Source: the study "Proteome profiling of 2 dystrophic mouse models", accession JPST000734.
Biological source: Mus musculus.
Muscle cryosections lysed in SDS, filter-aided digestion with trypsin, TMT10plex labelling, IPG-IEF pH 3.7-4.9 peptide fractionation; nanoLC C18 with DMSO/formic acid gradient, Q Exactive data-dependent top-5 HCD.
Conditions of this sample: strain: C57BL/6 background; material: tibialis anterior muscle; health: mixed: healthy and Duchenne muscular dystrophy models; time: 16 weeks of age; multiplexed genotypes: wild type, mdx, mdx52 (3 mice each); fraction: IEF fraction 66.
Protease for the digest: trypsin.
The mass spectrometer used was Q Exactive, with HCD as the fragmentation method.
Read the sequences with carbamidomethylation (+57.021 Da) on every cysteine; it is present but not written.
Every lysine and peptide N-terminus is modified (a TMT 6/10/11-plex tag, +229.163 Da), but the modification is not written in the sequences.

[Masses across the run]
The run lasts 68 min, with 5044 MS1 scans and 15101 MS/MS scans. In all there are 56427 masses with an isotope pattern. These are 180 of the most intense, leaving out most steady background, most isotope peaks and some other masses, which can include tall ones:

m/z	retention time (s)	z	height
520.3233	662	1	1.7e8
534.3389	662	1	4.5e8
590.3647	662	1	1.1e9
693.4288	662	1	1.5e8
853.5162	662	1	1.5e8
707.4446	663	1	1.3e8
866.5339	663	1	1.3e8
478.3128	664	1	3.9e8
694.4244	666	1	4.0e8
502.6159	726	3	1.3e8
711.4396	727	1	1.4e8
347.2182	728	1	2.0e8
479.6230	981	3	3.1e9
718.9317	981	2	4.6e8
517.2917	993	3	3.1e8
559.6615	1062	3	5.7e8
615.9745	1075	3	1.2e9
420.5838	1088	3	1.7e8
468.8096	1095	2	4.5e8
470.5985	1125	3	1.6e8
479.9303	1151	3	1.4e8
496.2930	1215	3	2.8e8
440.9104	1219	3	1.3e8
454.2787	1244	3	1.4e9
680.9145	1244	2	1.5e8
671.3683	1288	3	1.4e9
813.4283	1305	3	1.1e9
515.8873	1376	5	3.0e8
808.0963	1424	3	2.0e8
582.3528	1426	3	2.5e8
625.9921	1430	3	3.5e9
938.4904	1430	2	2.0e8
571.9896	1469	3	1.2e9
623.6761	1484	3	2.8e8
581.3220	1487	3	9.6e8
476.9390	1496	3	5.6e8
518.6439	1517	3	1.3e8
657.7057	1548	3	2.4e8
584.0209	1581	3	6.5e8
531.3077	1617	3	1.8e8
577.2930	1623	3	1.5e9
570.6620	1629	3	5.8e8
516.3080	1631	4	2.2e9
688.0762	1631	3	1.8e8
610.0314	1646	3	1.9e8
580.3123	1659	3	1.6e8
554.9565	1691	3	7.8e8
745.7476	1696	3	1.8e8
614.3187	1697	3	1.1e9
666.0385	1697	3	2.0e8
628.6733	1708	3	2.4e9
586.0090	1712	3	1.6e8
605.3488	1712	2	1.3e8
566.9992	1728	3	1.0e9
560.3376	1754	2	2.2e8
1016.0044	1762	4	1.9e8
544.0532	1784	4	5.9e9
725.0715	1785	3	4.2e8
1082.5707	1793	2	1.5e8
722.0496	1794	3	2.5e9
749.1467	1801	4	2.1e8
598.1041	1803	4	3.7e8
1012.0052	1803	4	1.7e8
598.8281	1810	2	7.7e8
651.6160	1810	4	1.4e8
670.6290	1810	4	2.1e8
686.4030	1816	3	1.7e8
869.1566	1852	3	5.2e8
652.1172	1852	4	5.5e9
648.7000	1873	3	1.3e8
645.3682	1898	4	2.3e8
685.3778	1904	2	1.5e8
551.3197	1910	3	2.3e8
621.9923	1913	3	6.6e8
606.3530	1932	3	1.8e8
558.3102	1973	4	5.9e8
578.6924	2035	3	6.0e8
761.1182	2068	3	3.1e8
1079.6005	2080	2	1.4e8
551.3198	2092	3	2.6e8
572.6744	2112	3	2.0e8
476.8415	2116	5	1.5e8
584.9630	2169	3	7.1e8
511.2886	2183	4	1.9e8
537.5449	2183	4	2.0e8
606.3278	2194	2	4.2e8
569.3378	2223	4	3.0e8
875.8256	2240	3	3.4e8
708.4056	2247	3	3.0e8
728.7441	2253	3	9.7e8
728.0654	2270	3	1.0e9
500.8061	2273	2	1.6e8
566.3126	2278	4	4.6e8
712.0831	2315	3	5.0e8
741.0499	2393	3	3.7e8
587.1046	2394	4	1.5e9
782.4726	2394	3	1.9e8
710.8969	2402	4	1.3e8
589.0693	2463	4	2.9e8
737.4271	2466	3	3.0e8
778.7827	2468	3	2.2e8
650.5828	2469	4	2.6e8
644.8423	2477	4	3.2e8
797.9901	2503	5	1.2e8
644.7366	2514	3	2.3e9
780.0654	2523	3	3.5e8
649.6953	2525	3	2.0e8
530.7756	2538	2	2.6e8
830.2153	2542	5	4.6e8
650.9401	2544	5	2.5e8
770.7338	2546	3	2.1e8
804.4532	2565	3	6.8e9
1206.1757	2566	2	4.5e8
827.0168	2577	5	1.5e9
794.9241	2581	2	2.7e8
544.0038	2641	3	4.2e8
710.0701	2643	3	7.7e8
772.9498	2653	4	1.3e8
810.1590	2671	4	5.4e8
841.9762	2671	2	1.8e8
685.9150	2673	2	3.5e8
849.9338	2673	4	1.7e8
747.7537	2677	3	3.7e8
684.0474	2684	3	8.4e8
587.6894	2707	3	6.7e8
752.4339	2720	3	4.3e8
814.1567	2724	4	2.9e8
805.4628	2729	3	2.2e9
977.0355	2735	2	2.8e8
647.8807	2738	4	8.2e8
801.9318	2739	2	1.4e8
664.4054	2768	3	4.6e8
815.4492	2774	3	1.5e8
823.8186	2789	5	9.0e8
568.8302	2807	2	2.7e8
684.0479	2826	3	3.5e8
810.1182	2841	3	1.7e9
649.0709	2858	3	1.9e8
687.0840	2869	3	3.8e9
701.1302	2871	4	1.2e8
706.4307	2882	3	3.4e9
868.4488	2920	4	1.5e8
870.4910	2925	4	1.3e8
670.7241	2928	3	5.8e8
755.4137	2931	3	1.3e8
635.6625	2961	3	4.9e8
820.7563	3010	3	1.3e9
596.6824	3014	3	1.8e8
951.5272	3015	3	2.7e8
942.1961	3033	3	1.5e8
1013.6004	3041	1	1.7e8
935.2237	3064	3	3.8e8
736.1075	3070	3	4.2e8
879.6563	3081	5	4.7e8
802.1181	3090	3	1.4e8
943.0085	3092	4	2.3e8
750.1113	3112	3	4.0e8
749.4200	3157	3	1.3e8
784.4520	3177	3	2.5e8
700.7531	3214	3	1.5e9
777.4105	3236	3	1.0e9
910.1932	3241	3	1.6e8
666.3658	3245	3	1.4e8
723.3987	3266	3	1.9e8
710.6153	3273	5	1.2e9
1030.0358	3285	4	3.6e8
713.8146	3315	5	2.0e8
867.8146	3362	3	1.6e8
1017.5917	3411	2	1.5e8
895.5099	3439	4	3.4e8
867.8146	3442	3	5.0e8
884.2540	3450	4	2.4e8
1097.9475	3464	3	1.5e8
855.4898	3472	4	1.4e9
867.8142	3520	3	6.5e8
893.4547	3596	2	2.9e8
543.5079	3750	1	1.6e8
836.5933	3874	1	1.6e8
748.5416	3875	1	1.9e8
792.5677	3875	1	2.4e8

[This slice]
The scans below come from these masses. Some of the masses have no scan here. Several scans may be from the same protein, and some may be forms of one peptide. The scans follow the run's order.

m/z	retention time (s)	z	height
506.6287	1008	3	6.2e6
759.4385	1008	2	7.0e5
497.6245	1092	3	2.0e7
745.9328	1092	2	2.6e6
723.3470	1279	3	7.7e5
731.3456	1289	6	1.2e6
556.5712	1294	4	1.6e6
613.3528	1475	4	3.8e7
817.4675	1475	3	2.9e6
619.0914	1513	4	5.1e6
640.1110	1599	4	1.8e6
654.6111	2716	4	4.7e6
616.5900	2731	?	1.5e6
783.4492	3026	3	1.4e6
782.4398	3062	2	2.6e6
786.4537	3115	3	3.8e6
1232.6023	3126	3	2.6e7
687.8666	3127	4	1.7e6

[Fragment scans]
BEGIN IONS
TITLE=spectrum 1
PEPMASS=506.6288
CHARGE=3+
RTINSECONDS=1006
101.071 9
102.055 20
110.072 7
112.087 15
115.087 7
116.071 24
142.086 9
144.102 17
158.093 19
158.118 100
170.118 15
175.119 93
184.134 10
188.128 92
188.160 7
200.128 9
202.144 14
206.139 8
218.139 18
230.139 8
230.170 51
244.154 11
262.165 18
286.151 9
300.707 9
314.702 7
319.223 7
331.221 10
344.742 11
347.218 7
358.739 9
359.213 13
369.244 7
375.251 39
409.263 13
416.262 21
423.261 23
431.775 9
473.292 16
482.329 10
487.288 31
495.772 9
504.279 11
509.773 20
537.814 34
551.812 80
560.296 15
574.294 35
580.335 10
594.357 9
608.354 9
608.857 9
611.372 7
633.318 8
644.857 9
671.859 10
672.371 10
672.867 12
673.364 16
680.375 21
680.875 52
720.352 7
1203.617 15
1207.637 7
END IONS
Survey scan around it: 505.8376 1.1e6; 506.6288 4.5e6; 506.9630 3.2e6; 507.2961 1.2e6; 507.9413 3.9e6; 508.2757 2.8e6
Ranking:
1) EKEQELQR	0.98
Source protein: Protein PRRC2C (Prrc2c, Q3TLH4)
Ion assignments:
101.071,immonium Q
102.055,immonium E
112.087,immonium R-NH3
158.093,y_1-NH3
175.119,y_1
230.170,intact tag
286.151,y_2-NH3
331.221,a_1
358.739,b_2++
359.213,b_1
416.262,y_3
423.261,b_3++
487.288,b_4++
551.812,b_5++
580.335,y_7++
608.354,b_6++
608.857,b_6++ iso1
673.364,y_5

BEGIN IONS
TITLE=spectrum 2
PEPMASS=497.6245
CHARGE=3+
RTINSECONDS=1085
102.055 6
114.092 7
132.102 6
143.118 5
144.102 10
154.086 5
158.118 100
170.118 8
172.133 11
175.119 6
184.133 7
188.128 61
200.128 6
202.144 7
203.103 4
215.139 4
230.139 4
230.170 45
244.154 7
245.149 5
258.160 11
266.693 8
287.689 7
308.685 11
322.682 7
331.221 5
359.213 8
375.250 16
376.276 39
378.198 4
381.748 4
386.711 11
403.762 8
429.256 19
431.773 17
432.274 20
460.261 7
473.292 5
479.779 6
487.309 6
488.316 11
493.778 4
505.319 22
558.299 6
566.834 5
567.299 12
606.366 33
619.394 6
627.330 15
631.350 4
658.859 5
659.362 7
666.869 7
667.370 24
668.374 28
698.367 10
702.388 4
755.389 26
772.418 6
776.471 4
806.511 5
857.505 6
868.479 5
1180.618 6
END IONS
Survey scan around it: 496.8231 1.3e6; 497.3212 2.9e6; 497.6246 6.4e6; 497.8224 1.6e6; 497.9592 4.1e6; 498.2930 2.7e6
Ranking:
1) EREAGITEK	0.99
Source protein: Triosephosphate isomerase (Tpi1, P17751)
Ion assignments:
102.055,immonium E
230.170,intact tag
258.160,b_2++
322.682,b_3++
331.221,a_1
359.213,b_1
376.276,y_1
378.198,b_5-NH3++
386.711,b_5++
479.779,y_7-H2O++
487.309,y_2-H2O
493.778,b_7++
505.319,y_2
558.299,b_8++
566.834,y_8++
606.366,y_3
627.330,b_3-NH3
698.367,b_4-NH3
755.389,b_5-NH3
772.418,b_5
776.471,y_5
868.479,b_6-NH3

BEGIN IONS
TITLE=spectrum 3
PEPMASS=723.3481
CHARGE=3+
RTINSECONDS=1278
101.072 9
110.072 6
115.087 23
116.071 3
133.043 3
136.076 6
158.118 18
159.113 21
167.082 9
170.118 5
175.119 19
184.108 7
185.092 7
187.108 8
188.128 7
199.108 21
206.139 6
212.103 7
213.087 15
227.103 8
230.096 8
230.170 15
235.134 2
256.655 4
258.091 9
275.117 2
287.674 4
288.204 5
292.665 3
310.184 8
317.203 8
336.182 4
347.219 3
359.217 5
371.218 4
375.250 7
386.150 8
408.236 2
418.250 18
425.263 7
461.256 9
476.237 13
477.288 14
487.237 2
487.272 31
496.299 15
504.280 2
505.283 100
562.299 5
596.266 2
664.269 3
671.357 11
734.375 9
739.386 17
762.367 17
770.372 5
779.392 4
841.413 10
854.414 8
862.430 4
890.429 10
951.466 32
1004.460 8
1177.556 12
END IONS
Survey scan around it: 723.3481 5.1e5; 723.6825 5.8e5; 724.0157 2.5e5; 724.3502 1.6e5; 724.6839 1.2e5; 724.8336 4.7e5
Ranking:
1) STSPCQTPEPDNEAHIR	0.99
Source protein: Ubiquitin carboxyl-terminal hydrolase 20 (Usp20, Q8C6M1)
Ion assignments:
101.072,immonium Q
110.072,immonium H
133.043,immonium C(cam)
167.082,SP-H2O internal
175.119,y_1
185.092,SP internal
199.108,TP internal
213.087,PD internal
227.103,PE internal
230.096,PC-CO internal
230.170,intact tag
258.091,PC internal
288.204,y_2
317.203,b_1
386.150,PCQ internal
408.236,y_3-NH3
418.250,b_2
425.263,y_3
476.237,y_8++
477.288,a_3
487.272,b_3-H2O
496.299,y_4
505.283,b_3
664.269,PDNEAH internal
734.375,a_5
739.386,y_6
762.367,b_5
854.414,y_7
862.430,a_6
890.429,b_6
951.466,y_8
1177.556,y_10

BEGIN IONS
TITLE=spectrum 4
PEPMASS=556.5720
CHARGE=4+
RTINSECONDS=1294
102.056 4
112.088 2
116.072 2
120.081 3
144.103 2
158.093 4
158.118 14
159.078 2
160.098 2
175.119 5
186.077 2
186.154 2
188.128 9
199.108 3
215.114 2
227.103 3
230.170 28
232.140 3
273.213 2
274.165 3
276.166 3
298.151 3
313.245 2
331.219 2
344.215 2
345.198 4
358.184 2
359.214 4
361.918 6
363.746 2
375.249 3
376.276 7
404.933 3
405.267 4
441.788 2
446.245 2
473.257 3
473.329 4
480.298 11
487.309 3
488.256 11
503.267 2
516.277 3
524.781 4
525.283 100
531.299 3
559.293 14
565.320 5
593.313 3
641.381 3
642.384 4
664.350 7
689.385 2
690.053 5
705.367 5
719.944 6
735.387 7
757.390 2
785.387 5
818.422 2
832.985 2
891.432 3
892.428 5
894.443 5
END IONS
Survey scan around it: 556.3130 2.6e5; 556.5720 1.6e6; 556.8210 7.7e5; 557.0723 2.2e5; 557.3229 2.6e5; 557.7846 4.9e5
Ranking:
1) EEAPEPEEKPRPK	0.99
Source protein: a variant or close relative of Troponin T, fast skeletal muscle (Tnnt3, Q9QZ47)
Ion assignments:
102.056,immonium E
112.088,immonium R-NH3
230.170,intact tag
331.219,a_1
359.214,b_1
361.918,y_5+++
363.746,y_4++
376.276,y_1
404.933,y_6+++
405.267,y_6+++ iso1
473.329,y_2
480.298,y_8+++
488.256,b_2
531.299,a_3
559.293,b_3
719.944,y_8++
757.390,a_5
785.387,b_5
832.985,y_10++

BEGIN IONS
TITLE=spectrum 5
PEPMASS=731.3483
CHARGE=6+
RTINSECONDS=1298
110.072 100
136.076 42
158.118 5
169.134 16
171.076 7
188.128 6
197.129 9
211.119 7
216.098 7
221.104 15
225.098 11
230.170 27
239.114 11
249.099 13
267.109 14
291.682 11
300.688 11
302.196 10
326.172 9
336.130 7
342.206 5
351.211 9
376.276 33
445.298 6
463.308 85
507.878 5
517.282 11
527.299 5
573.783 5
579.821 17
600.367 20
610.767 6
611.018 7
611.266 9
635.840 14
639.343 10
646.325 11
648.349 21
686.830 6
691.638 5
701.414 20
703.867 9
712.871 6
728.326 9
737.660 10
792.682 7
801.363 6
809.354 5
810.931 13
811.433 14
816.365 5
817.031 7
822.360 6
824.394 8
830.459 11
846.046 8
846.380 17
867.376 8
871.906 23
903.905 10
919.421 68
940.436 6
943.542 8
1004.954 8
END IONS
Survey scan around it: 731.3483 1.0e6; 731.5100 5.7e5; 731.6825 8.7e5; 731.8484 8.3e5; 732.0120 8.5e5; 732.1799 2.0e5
Ranking:
1) SAEETGDARPETAM(ox)DHEHM(ox)TAAYPVEHSQLETHSK	0.98
Source protein: Protein PRRC2C (Prrc2c, Q3TLH4)
Ion assignments:
110.072,immonium H
136.076,immonium Y
169.134,PV-CO internal
197.129,PV internal
211.119,TH-CO internal
216.098,SQ internal
221.104,TH-H2O internal
225.098,HS internal
230.170,intact tag
239.114,TH internal
249.099,HE-H2O internal
267.109,HE internal
291.682,y_3-H2O++
300.688,y_3++
326.172,PVE internal
342.206,y_4-H2O++
351.211,y_4++
376.276,y_1
445.298,y_2-H2O
463.308,y_2
517.282,b_3
527.299,y_7-H2O++
573.783,b_9++
579.821,y_8++
600.367,y_3
639.343,y_9-H2O++
646.325,b_4
648.349,y_9++
686.830,b_11++
691.638,b_17+++
701.414,y_4
703.867,y_10-H2O++
712.871,y_10++
810.931,y_12++
811.433,y_12++ iso1
830.459,y_5
867.376,b_22+++
903.905,b_15++
919.421,b_7
943.542,y_6

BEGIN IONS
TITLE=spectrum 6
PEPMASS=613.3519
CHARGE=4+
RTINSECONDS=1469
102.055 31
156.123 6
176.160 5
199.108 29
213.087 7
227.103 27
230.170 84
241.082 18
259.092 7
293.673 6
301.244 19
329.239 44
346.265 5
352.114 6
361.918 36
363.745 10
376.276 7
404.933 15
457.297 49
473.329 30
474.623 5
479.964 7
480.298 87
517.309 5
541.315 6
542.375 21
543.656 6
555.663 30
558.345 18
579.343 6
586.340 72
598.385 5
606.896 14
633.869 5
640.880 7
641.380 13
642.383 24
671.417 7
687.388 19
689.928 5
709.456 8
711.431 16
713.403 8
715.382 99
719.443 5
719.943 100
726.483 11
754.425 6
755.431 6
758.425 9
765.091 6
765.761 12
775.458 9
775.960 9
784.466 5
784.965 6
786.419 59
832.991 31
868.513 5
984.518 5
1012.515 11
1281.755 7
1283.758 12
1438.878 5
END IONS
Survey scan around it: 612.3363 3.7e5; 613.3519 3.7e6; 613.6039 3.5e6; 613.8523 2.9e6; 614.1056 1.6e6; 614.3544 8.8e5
Against scan 4, this peptide measures about 227.12 Da heavier. Shared peaks include that scan's y_1, y_2, y_4++, y_5+++, y_6+++, y_8++, y_8+++ and y_10++. Moved by the same mass: scan 4's b_1 to 586.340 (b_3 here), b_2 to 715.382 (b_4 here), b_3 to 786.419 (b_5 here), b_5 to 1012.515 (b_7 here).
Ranking:
1) VQEEAPEPEEKPRPK	0.99
Source protein: a variant or close relative of Troponin T, fast skeletal muscle (Tnnt3, Q9QZ47)
Ion assignments:
102.055,immonium E
199.108,PE-CO internal
227.103,PE internal
230.170,intact tag
241.082,EE-H2O internal
259.092,EE internal
301.244,a_1
329.239,b_1
361.918,y_5+++
363.745,y_4++
376.276,y_1
404.933,y_6+++
457.297,b_2
473.329,y_2
480.298,y_8+++
542.375,y_5++
555.663,y_10+++
558.345,a_3
579.343,y_11+++
586.340,b_3
598.385,y_6-NH3++
606.896,y_6++
671.417,y_7++
687.388,a_4
709.456,y_4-NH3
711.431,y_8-NH3++
713.403,PEEK internal
715.382,b_4
719.943,y_8++
726.483,y_4
758.425,a_5
775.458,y_9-H2O++
775.960,y_9-H2O++ iso1
784.466,y_9++
784.965,y_9++ iso1
786.419,b_5
832.991,y_10++
868.513,y_11++
984.518,a_7
1012.515,b_7
1438.878,y_8

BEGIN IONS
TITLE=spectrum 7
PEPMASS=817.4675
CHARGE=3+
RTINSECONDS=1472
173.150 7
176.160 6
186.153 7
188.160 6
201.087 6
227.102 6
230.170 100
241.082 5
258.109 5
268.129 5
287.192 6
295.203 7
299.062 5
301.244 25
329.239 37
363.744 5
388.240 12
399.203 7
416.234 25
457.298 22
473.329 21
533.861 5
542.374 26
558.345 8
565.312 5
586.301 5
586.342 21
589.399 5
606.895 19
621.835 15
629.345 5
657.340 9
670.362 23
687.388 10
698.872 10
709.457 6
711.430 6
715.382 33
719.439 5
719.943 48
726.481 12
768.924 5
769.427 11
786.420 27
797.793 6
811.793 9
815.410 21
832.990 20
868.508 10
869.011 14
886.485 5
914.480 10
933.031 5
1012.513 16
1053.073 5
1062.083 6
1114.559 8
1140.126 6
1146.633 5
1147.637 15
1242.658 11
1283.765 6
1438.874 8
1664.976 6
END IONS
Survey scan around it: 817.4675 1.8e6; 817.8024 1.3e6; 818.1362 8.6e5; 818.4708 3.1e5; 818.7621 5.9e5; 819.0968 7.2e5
Same neutral mass as scan 6, in a different charge state and at about the same time. The peaks in common include scan 6's y_4, y_4++, y_5++, y_6++, y_8, y_8++, y_10++ and y_11++.
Ranking:
1) VQEEAPEPEEKPRPK	0.99
Source protein: a variant or close relative of Troponin T, fast skeletal muscle (Tnnt3, Q9QZ47)
Ion assignments:
201.087,EA internal
227.102,PE internal
230.170,intact tag
258.109,QE internal
301.244,a_1
329.239,b_1
363.744,y_4++
457.298,b_2
473.329,y_2
533.861,y_5-NH3++
542.374,y_5++
558.345,a_3
586.342,b_3
606.895,y_6++
687.388,a_4
709.457,y_4-NH3
711.430,y_8-NH3++
715.382,b_4
719.943,y_8++
726.481,y_4
786.420,b_5
811.793,precursor-NH3+++
832.990,y_10++
868.508,y_11++
869.011,y_11++ iso1
933.031,y_12++
1012.513,b_7
1053.073,y_14-NH3++
1438.874,y_8
1664.976,y_10

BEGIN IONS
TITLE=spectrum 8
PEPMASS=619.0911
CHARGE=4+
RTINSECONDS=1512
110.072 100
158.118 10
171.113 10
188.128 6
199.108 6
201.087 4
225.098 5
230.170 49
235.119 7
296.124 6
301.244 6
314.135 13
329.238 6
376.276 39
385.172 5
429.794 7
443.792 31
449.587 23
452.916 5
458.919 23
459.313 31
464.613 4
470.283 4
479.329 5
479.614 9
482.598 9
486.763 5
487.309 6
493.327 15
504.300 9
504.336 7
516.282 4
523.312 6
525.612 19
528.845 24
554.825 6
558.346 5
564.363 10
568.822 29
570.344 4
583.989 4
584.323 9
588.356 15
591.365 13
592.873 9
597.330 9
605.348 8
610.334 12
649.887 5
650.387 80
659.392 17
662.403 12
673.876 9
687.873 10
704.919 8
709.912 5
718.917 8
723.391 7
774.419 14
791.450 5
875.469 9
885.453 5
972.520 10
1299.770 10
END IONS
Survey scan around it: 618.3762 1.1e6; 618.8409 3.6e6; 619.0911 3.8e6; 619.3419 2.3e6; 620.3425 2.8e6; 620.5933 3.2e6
Ranking:
1) VKAEVAAGDHPTDAEM(ox)K at M+1	0.99
Source protein: Peptidyl-prolyl cis-trans isomerase FKBP4 (Fkbp4, P30416)
Ion assignments:
110.072,immonium H
171.113,VA internal
199.108,PT internal
201.087,AE internal
230.170,intact tag
235.119,HP internal
296.124,PTD-H2O internal
301.244,a_1
314.135,PTD internal
329.238,b_1
376.276,y_1
385.172,PTDA internal
443.792,b_4++
459.313,y_2-CH4SO
479.614,b_10+++
493.327,b_5++
523.312,y_2
528.845,b_6++
558.346,KAE internal
564.363,b_7++
583.989,b_13+++
584.323,b_13+++ iso1
588.356,y_3-CH4SO
592.873,b_8++
650.387,b_9++
659.392,y_4-CH4SO
709.912,b_10-H2O++
718.917,b_10++
723.391,y_4
774.419,y_5-CH4SO
875.469,y_6-CH4SO
972.520,y_7-CH4SO
1299.770,b_9

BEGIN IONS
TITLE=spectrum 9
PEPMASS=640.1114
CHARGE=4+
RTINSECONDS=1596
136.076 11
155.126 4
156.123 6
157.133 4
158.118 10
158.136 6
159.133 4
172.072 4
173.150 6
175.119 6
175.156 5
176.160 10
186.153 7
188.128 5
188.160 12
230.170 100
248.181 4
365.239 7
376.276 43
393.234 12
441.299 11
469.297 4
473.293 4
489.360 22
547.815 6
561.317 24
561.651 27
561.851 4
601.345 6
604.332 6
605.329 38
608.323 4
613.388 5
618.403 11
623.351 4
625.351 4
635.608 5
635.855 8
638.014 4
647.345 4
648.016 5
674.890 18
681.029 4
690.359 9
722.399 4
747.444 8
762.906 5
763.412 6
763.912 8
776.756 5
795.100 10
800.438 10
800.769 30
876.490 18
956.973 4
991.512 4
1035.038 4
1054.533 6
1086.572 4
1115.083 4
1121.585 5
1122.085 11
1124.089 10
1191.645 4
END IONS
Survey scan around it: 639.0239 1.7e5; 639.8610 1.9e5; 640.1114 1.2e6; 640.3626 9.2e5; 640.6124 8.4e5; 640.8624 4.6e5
Ranking:
1) YSQKEDKDEEEIK	0.75
Ion assignments:
136.076,immonium Y
230.170,intact tag
365.239,a_1
376.276,y_1
393.234,b_1
473.293,DK internal
489.360,y_2
547.815,b_5++
561.317,b_8+++
561.651,b_8+++ iso1
604.332,b_9+++
605.329,b_6++
608.323,b_3
618.403,y_3
635.608,precursor-H2O++++
635.855,precursor-NH3++++
647.345,b_10+++
674.890,y_7++
690.359,b_11+++
722.399,y_12+++
747.444,y_4
876.490,y_5
991.512,y_6
1035.038,b_11++
1191.645,b_6-H2O

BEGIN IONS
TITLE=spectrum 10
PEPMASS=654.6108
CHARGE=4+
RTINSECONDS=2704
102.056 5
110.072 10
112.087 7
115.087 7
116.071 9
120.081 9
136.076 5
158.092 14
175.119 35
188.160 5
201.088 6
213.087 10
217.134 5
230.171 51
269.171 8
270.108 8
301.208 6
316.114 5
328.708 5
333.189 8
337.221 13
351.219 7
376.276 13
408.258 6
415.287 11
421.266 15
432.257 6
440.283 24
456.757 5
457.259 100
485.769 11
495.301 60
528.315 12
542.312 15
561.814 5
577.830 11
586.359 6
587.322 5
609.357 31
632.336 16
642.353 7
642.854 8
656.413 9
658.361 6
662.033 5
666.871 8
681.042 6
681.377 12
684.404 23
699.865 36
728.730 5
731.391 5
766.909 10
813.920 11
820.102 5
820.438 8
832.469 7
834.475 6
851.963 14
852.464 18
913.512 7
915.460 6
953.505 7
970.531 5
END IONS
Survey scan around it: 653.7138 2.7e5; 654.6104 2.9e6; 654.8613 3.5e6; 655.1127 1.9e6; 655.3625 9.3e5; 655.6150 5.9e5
Ranking:
1) ARPFPDGLAEDIDKGE(me)VSAR	0.90
Source protein: Elongation factor 2 (Eef2, P58252)
Ion assignments:
102.056,immonium E
112.087,immonium R-NH3
120.081,immonium F
158.092,y_1-NH3
175.119,y_1
201.088,AE internal
213.087,PD internal
230.171,intact tag
269.171,b_3-NH3++
270.108,PDG internal
301.208,b_1
316.114,AED internal
333.189,y_3
351.219,b_4++
415.287,KG internal
432.257,y_4
440.283,b_2-NH3
457.259,b_6++
485.769,b_7++
495.301,y_7++
542.312,b_8++
577.830,b_9++
609.357,y_9++
632.336,y_6
642.353,b_10++
642.854,b_10++ iso1
658.361,y_10-NH3++
662.033,b_14+++
666.871,y_10++
681.042,b_15+++
681.377,b_15+++ iso1
684.404,b_4-NH3
699.865,b_11++
728.730,b_16+++
731.391,y_11++
766.909,y_12++
813.920,b_13++
851.963,y_14++
852.464,y_14++ iso1
913.512,b_6
953.505,b_7-NH3
970.531,b_7

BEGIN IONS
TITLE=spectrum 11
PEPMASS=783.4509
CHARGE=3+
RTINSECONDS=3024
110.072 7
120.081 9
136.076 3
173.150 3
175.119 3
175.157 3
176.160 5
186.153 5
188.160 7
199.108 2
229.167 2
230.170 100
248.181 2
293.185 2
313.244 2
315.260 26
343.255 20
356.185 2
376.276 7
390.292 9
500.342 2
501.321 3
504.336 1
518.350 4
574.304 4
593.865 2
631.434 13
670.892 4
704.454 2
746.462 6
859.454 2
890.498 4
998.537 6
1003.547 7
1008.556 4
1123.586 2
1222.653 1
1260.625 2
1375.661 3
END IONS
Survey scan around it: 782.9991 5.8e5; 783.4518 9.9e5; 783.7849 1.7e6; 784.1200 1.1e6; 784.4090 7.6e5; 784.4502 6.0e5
Ranking: unidentified

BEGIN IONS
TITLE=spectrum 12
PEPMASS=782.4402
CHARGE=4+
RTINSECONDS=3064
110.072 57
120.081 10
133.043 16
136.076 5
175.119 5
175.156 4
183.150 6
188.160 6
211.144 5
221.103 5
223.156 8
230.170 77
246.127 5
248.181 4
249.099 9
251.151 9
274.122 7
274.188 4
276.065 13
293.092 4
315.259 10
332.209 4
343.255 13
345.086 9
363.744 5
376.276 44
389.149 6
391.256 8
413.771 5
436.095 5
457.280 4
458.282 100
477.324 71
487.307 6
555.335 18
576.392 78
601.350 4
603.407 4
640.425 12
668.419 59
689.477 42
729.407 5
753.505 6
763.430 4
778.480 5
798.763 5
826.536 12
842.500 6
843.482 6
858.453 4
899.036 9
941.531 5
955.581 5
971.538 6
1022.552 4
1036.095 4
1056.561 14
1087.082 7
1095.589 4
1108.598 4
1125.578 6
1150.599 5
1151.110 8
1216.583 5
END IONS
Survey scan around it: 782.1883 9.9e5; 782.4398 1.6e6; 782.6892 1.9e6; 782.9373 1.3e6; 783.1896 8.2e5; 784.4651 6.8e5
Ranking:
1) LDPILCDCILEKNEQHLVTK at M+1	0.99
Source protein: Eukaryotic translation initiation factor 2D (Eif2d, Q61211)
Ion assignments:
110.072,immonium H
133.043,immonium C(cam)
183.150,PI-CO internal
211.144,PI internal
223.156,HL-CO internal
230.170,intact tag
246.127,LC-CO internal
251.151,HL internal
274.122,LC internal
276.065,CD internal
315.259,a_1
343.255,b_1
376.276,y_1
389.149,LCD internal
413.771,y_5++
436.095,CDC internal
458.282,b_2
477.324,y_2
487.307,EK internal
555.335,b_3
576.392,y_3
601.350,EKN internal
640.425,a_4
668.419,b_4
689.477,y_4
729.407,KNEQ internal
826.536,y_5
842.500,y_10++
899.036,y_11++
941.531,b_6
955.581,y_12++
1056.561,b_7
1150.599,b_15++
1151.110,b_15++ iso1
1216.583,b_8

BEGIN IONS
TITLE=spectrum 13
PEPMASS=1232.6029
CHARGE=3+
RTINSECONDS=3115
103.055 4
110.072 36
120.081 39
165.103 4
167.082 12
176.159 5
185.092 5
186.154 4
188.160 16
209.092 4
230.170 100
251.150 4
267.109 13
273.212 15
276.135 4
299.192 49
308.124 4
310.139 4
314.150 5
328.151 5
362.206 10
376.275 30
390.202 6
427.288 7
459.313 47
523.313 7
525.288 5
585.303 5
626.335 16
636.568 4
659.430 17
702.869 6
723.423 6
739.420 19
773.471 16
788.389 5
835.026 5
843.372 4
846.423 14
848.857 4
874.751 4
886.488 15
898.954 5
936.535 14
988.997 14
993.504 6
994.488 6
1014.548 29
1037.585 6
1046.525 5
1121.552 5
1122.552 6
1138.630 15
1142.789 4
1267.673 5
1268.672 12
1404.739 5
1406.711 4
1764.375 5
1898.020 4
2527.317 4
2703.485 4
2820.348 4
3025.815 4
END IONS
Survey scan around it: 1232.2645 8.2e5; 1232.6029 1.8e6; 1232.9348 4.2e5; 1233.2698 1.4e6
Ranking: unknown

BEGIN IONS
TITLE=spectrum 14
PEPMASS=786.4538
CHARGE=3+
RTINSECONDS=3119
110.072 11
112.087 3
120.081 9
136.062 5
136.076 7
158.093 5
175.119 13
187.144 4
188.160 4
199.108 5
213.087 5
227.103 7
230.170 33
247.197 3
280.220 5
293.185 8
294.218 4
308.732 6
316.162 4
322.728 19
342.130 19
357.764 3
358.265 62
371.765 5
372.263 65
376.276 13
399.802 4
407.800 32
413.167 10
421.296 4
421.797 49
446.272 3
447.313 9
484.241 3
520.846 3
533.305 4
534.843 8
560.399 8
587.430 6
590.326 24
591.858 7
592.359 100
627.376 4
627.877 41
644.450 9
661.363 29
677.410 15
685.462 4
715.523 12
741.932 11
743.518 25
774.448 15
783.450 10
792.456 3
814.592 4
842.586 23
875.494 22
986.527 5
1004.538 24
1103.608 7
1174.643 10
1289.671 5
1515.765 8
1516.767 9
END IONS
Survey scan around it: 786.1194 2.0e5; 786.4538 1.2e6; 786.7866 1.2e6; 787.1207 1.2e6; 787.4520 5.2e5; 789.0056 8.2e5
Ranking:
1) KGVVPEDAVETLAGSLGTR	0.99
Source protein: Calpastatin (Cast, P51125)
Ion assignments:
112.087,immonium R-NH3
158.093,y_1-NH3
175.119,y_1
199.108,PE-CO internal
227.103,PE internal
230.170,intact tag
294.218,b_1++
316.162,y_3-NH3
322.728,b_2++
342.130,PED internal
372.263,b_3++
413.167,PEDA internal
421.797,b_4++
446.272,y_4
533.305,y_5
534.843,b_6++
587.430,b_1
590.326,y_6
592.359,b_7++
627.877,b_8++
644.450,b_2
661.363,y_7
677.410,b_9++
715.523,a_3
741.932,b_10++
743.518,b_3
774.448,y_8
783.450,b_11-H2O++
792.456,b_11++
814.592,a_4
842.586,b_4
875.494,y_9
986.527,y_10-H2O
1004.538,y_10
1103.608,y_11
1174.643,y_12
1289.671,y_13
1515.765,y_15
1516.767,y_15 iso1

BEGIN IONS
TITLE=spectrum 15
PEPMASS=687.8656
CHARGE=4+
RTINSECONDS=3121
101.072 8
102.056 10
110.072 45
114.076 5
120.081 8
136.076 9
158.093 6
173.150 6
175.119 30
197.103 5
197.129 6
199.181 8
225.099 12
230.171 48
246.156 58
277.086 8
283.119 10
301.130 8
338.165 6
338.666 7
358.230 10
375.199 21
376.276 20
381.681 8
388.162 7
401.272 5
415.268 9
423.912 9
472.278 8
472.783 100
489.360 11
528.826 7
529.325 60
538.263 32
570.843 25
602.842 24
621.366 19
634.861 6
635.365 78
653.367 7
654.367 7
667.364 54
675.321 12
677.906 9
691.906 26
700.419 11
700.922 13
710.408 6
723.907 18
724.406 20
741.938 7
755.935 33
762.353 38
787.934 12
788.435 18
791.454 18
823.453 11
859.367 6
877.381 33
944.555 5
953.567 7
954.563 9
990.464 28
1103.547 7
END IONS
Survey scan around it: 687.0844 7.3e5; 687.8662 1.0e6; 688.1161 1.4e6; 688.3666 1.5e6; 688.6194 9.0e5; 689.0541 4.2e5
Ranking:
1) QNKDLM(ox)ELQALIDSH(ox)FEAR	0.30
Source protein: Troponin T, fast skeletal muscle (Tnnt3, Q9QZ47), if the peptide is right
Ion assignments:
101.072,immonium Q
102.056,immonium E
110.072,immonium H
120.081,immonium F
158.093,y_1-NH3
175.119,y_1
230.171,intact tag
246.156,y_2
277.086,M(ox)E internal
301.130,H(ox)F internal
338.165,y_5++
358.230,b_1
375.199,y_3
381.681,y_6++
388.162,SH(ox)F internal
415.268,b_3++
472.783,b_4++
529.325,b_5++
602.842,b_6++
667.364,b_7++
675.321,y_5
700.419,NKDL internal
723.907,b_8++
724.406,b_8++ iso1
762.353,y_6
787.934,b_9++
788.435,b_9++ iso1
823.453,b_10++
859.367,y_7-H2O
877.381,y_7
944.555,b_4
990.464,y_8
1103.547,y_9

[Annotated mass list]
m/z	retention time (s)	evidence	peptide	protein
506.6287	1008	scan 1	EKEQELQR	Prrc2c
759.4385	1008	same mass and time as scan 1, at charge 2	EKEQELQR	Prrc2c
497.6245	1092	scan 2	EREAGITEK	Tpi1
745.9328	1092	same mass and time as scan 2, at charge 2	EREAGITEK	Tpi1
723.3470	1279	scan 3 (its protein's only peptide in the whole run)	STSPCQTPEPDNEAHIR	Usp20 (rests on one peptide)
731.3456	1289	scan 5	SAEETGDARPETAM(ox)DHEHM(ox)TAAYPVEHSQLETHSK	Prrc2c
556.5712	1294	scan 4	EEAPEPEEKPRPK	a variant or close relative of Tnnt3
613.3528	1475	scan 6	VQEEAPEPEEKPRPK	a variant or close relative of Tnnt3
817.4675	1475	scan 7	VQEEAPEPEEKPRPK	a variant or close relative of Tnnt3
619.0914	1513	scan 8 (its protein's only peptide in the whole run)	VKAEVAAGDHPTDAEM(ox)K at M+1	Fkbp4 (rests on one peptide)
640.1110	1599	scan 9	YSQKEDKDEEEIK (uncertain)	-
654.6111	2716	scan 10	ARPFPDGLAEDIDKGE(me)VSAR	Eef2
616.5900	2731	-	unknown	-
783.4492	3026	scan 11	unknown	-
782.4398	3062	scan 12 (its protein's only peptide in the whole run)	LDPILCDCILEKNEQHLVTK at M+1	Eif2d (rests on one peptide)
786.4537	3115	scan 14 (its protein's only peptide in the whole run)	KGVVPEDAVETLAGSLGTR	Cast (rests on one peptide)
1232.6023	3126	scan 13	unknown	-
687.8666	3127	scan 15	QNKDLM(ox)ELQALIDSH(ox)FEAR (only a guess)	Tnnt3, if the peptide is right

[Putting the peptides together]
- Scans 1 and 5: 2 peptides of Protein PRRC2C (Prrc2c, Q3TLH4). These scans cover residues 551-558 and 800-834 of its 2846 residues.
- Scans 4, 6 and 7: 2 peptides of Troponin T, fast skeletal muscle (Tnnt3, Q9QZ47) or of its close relatives. Scan 15 may belong here too.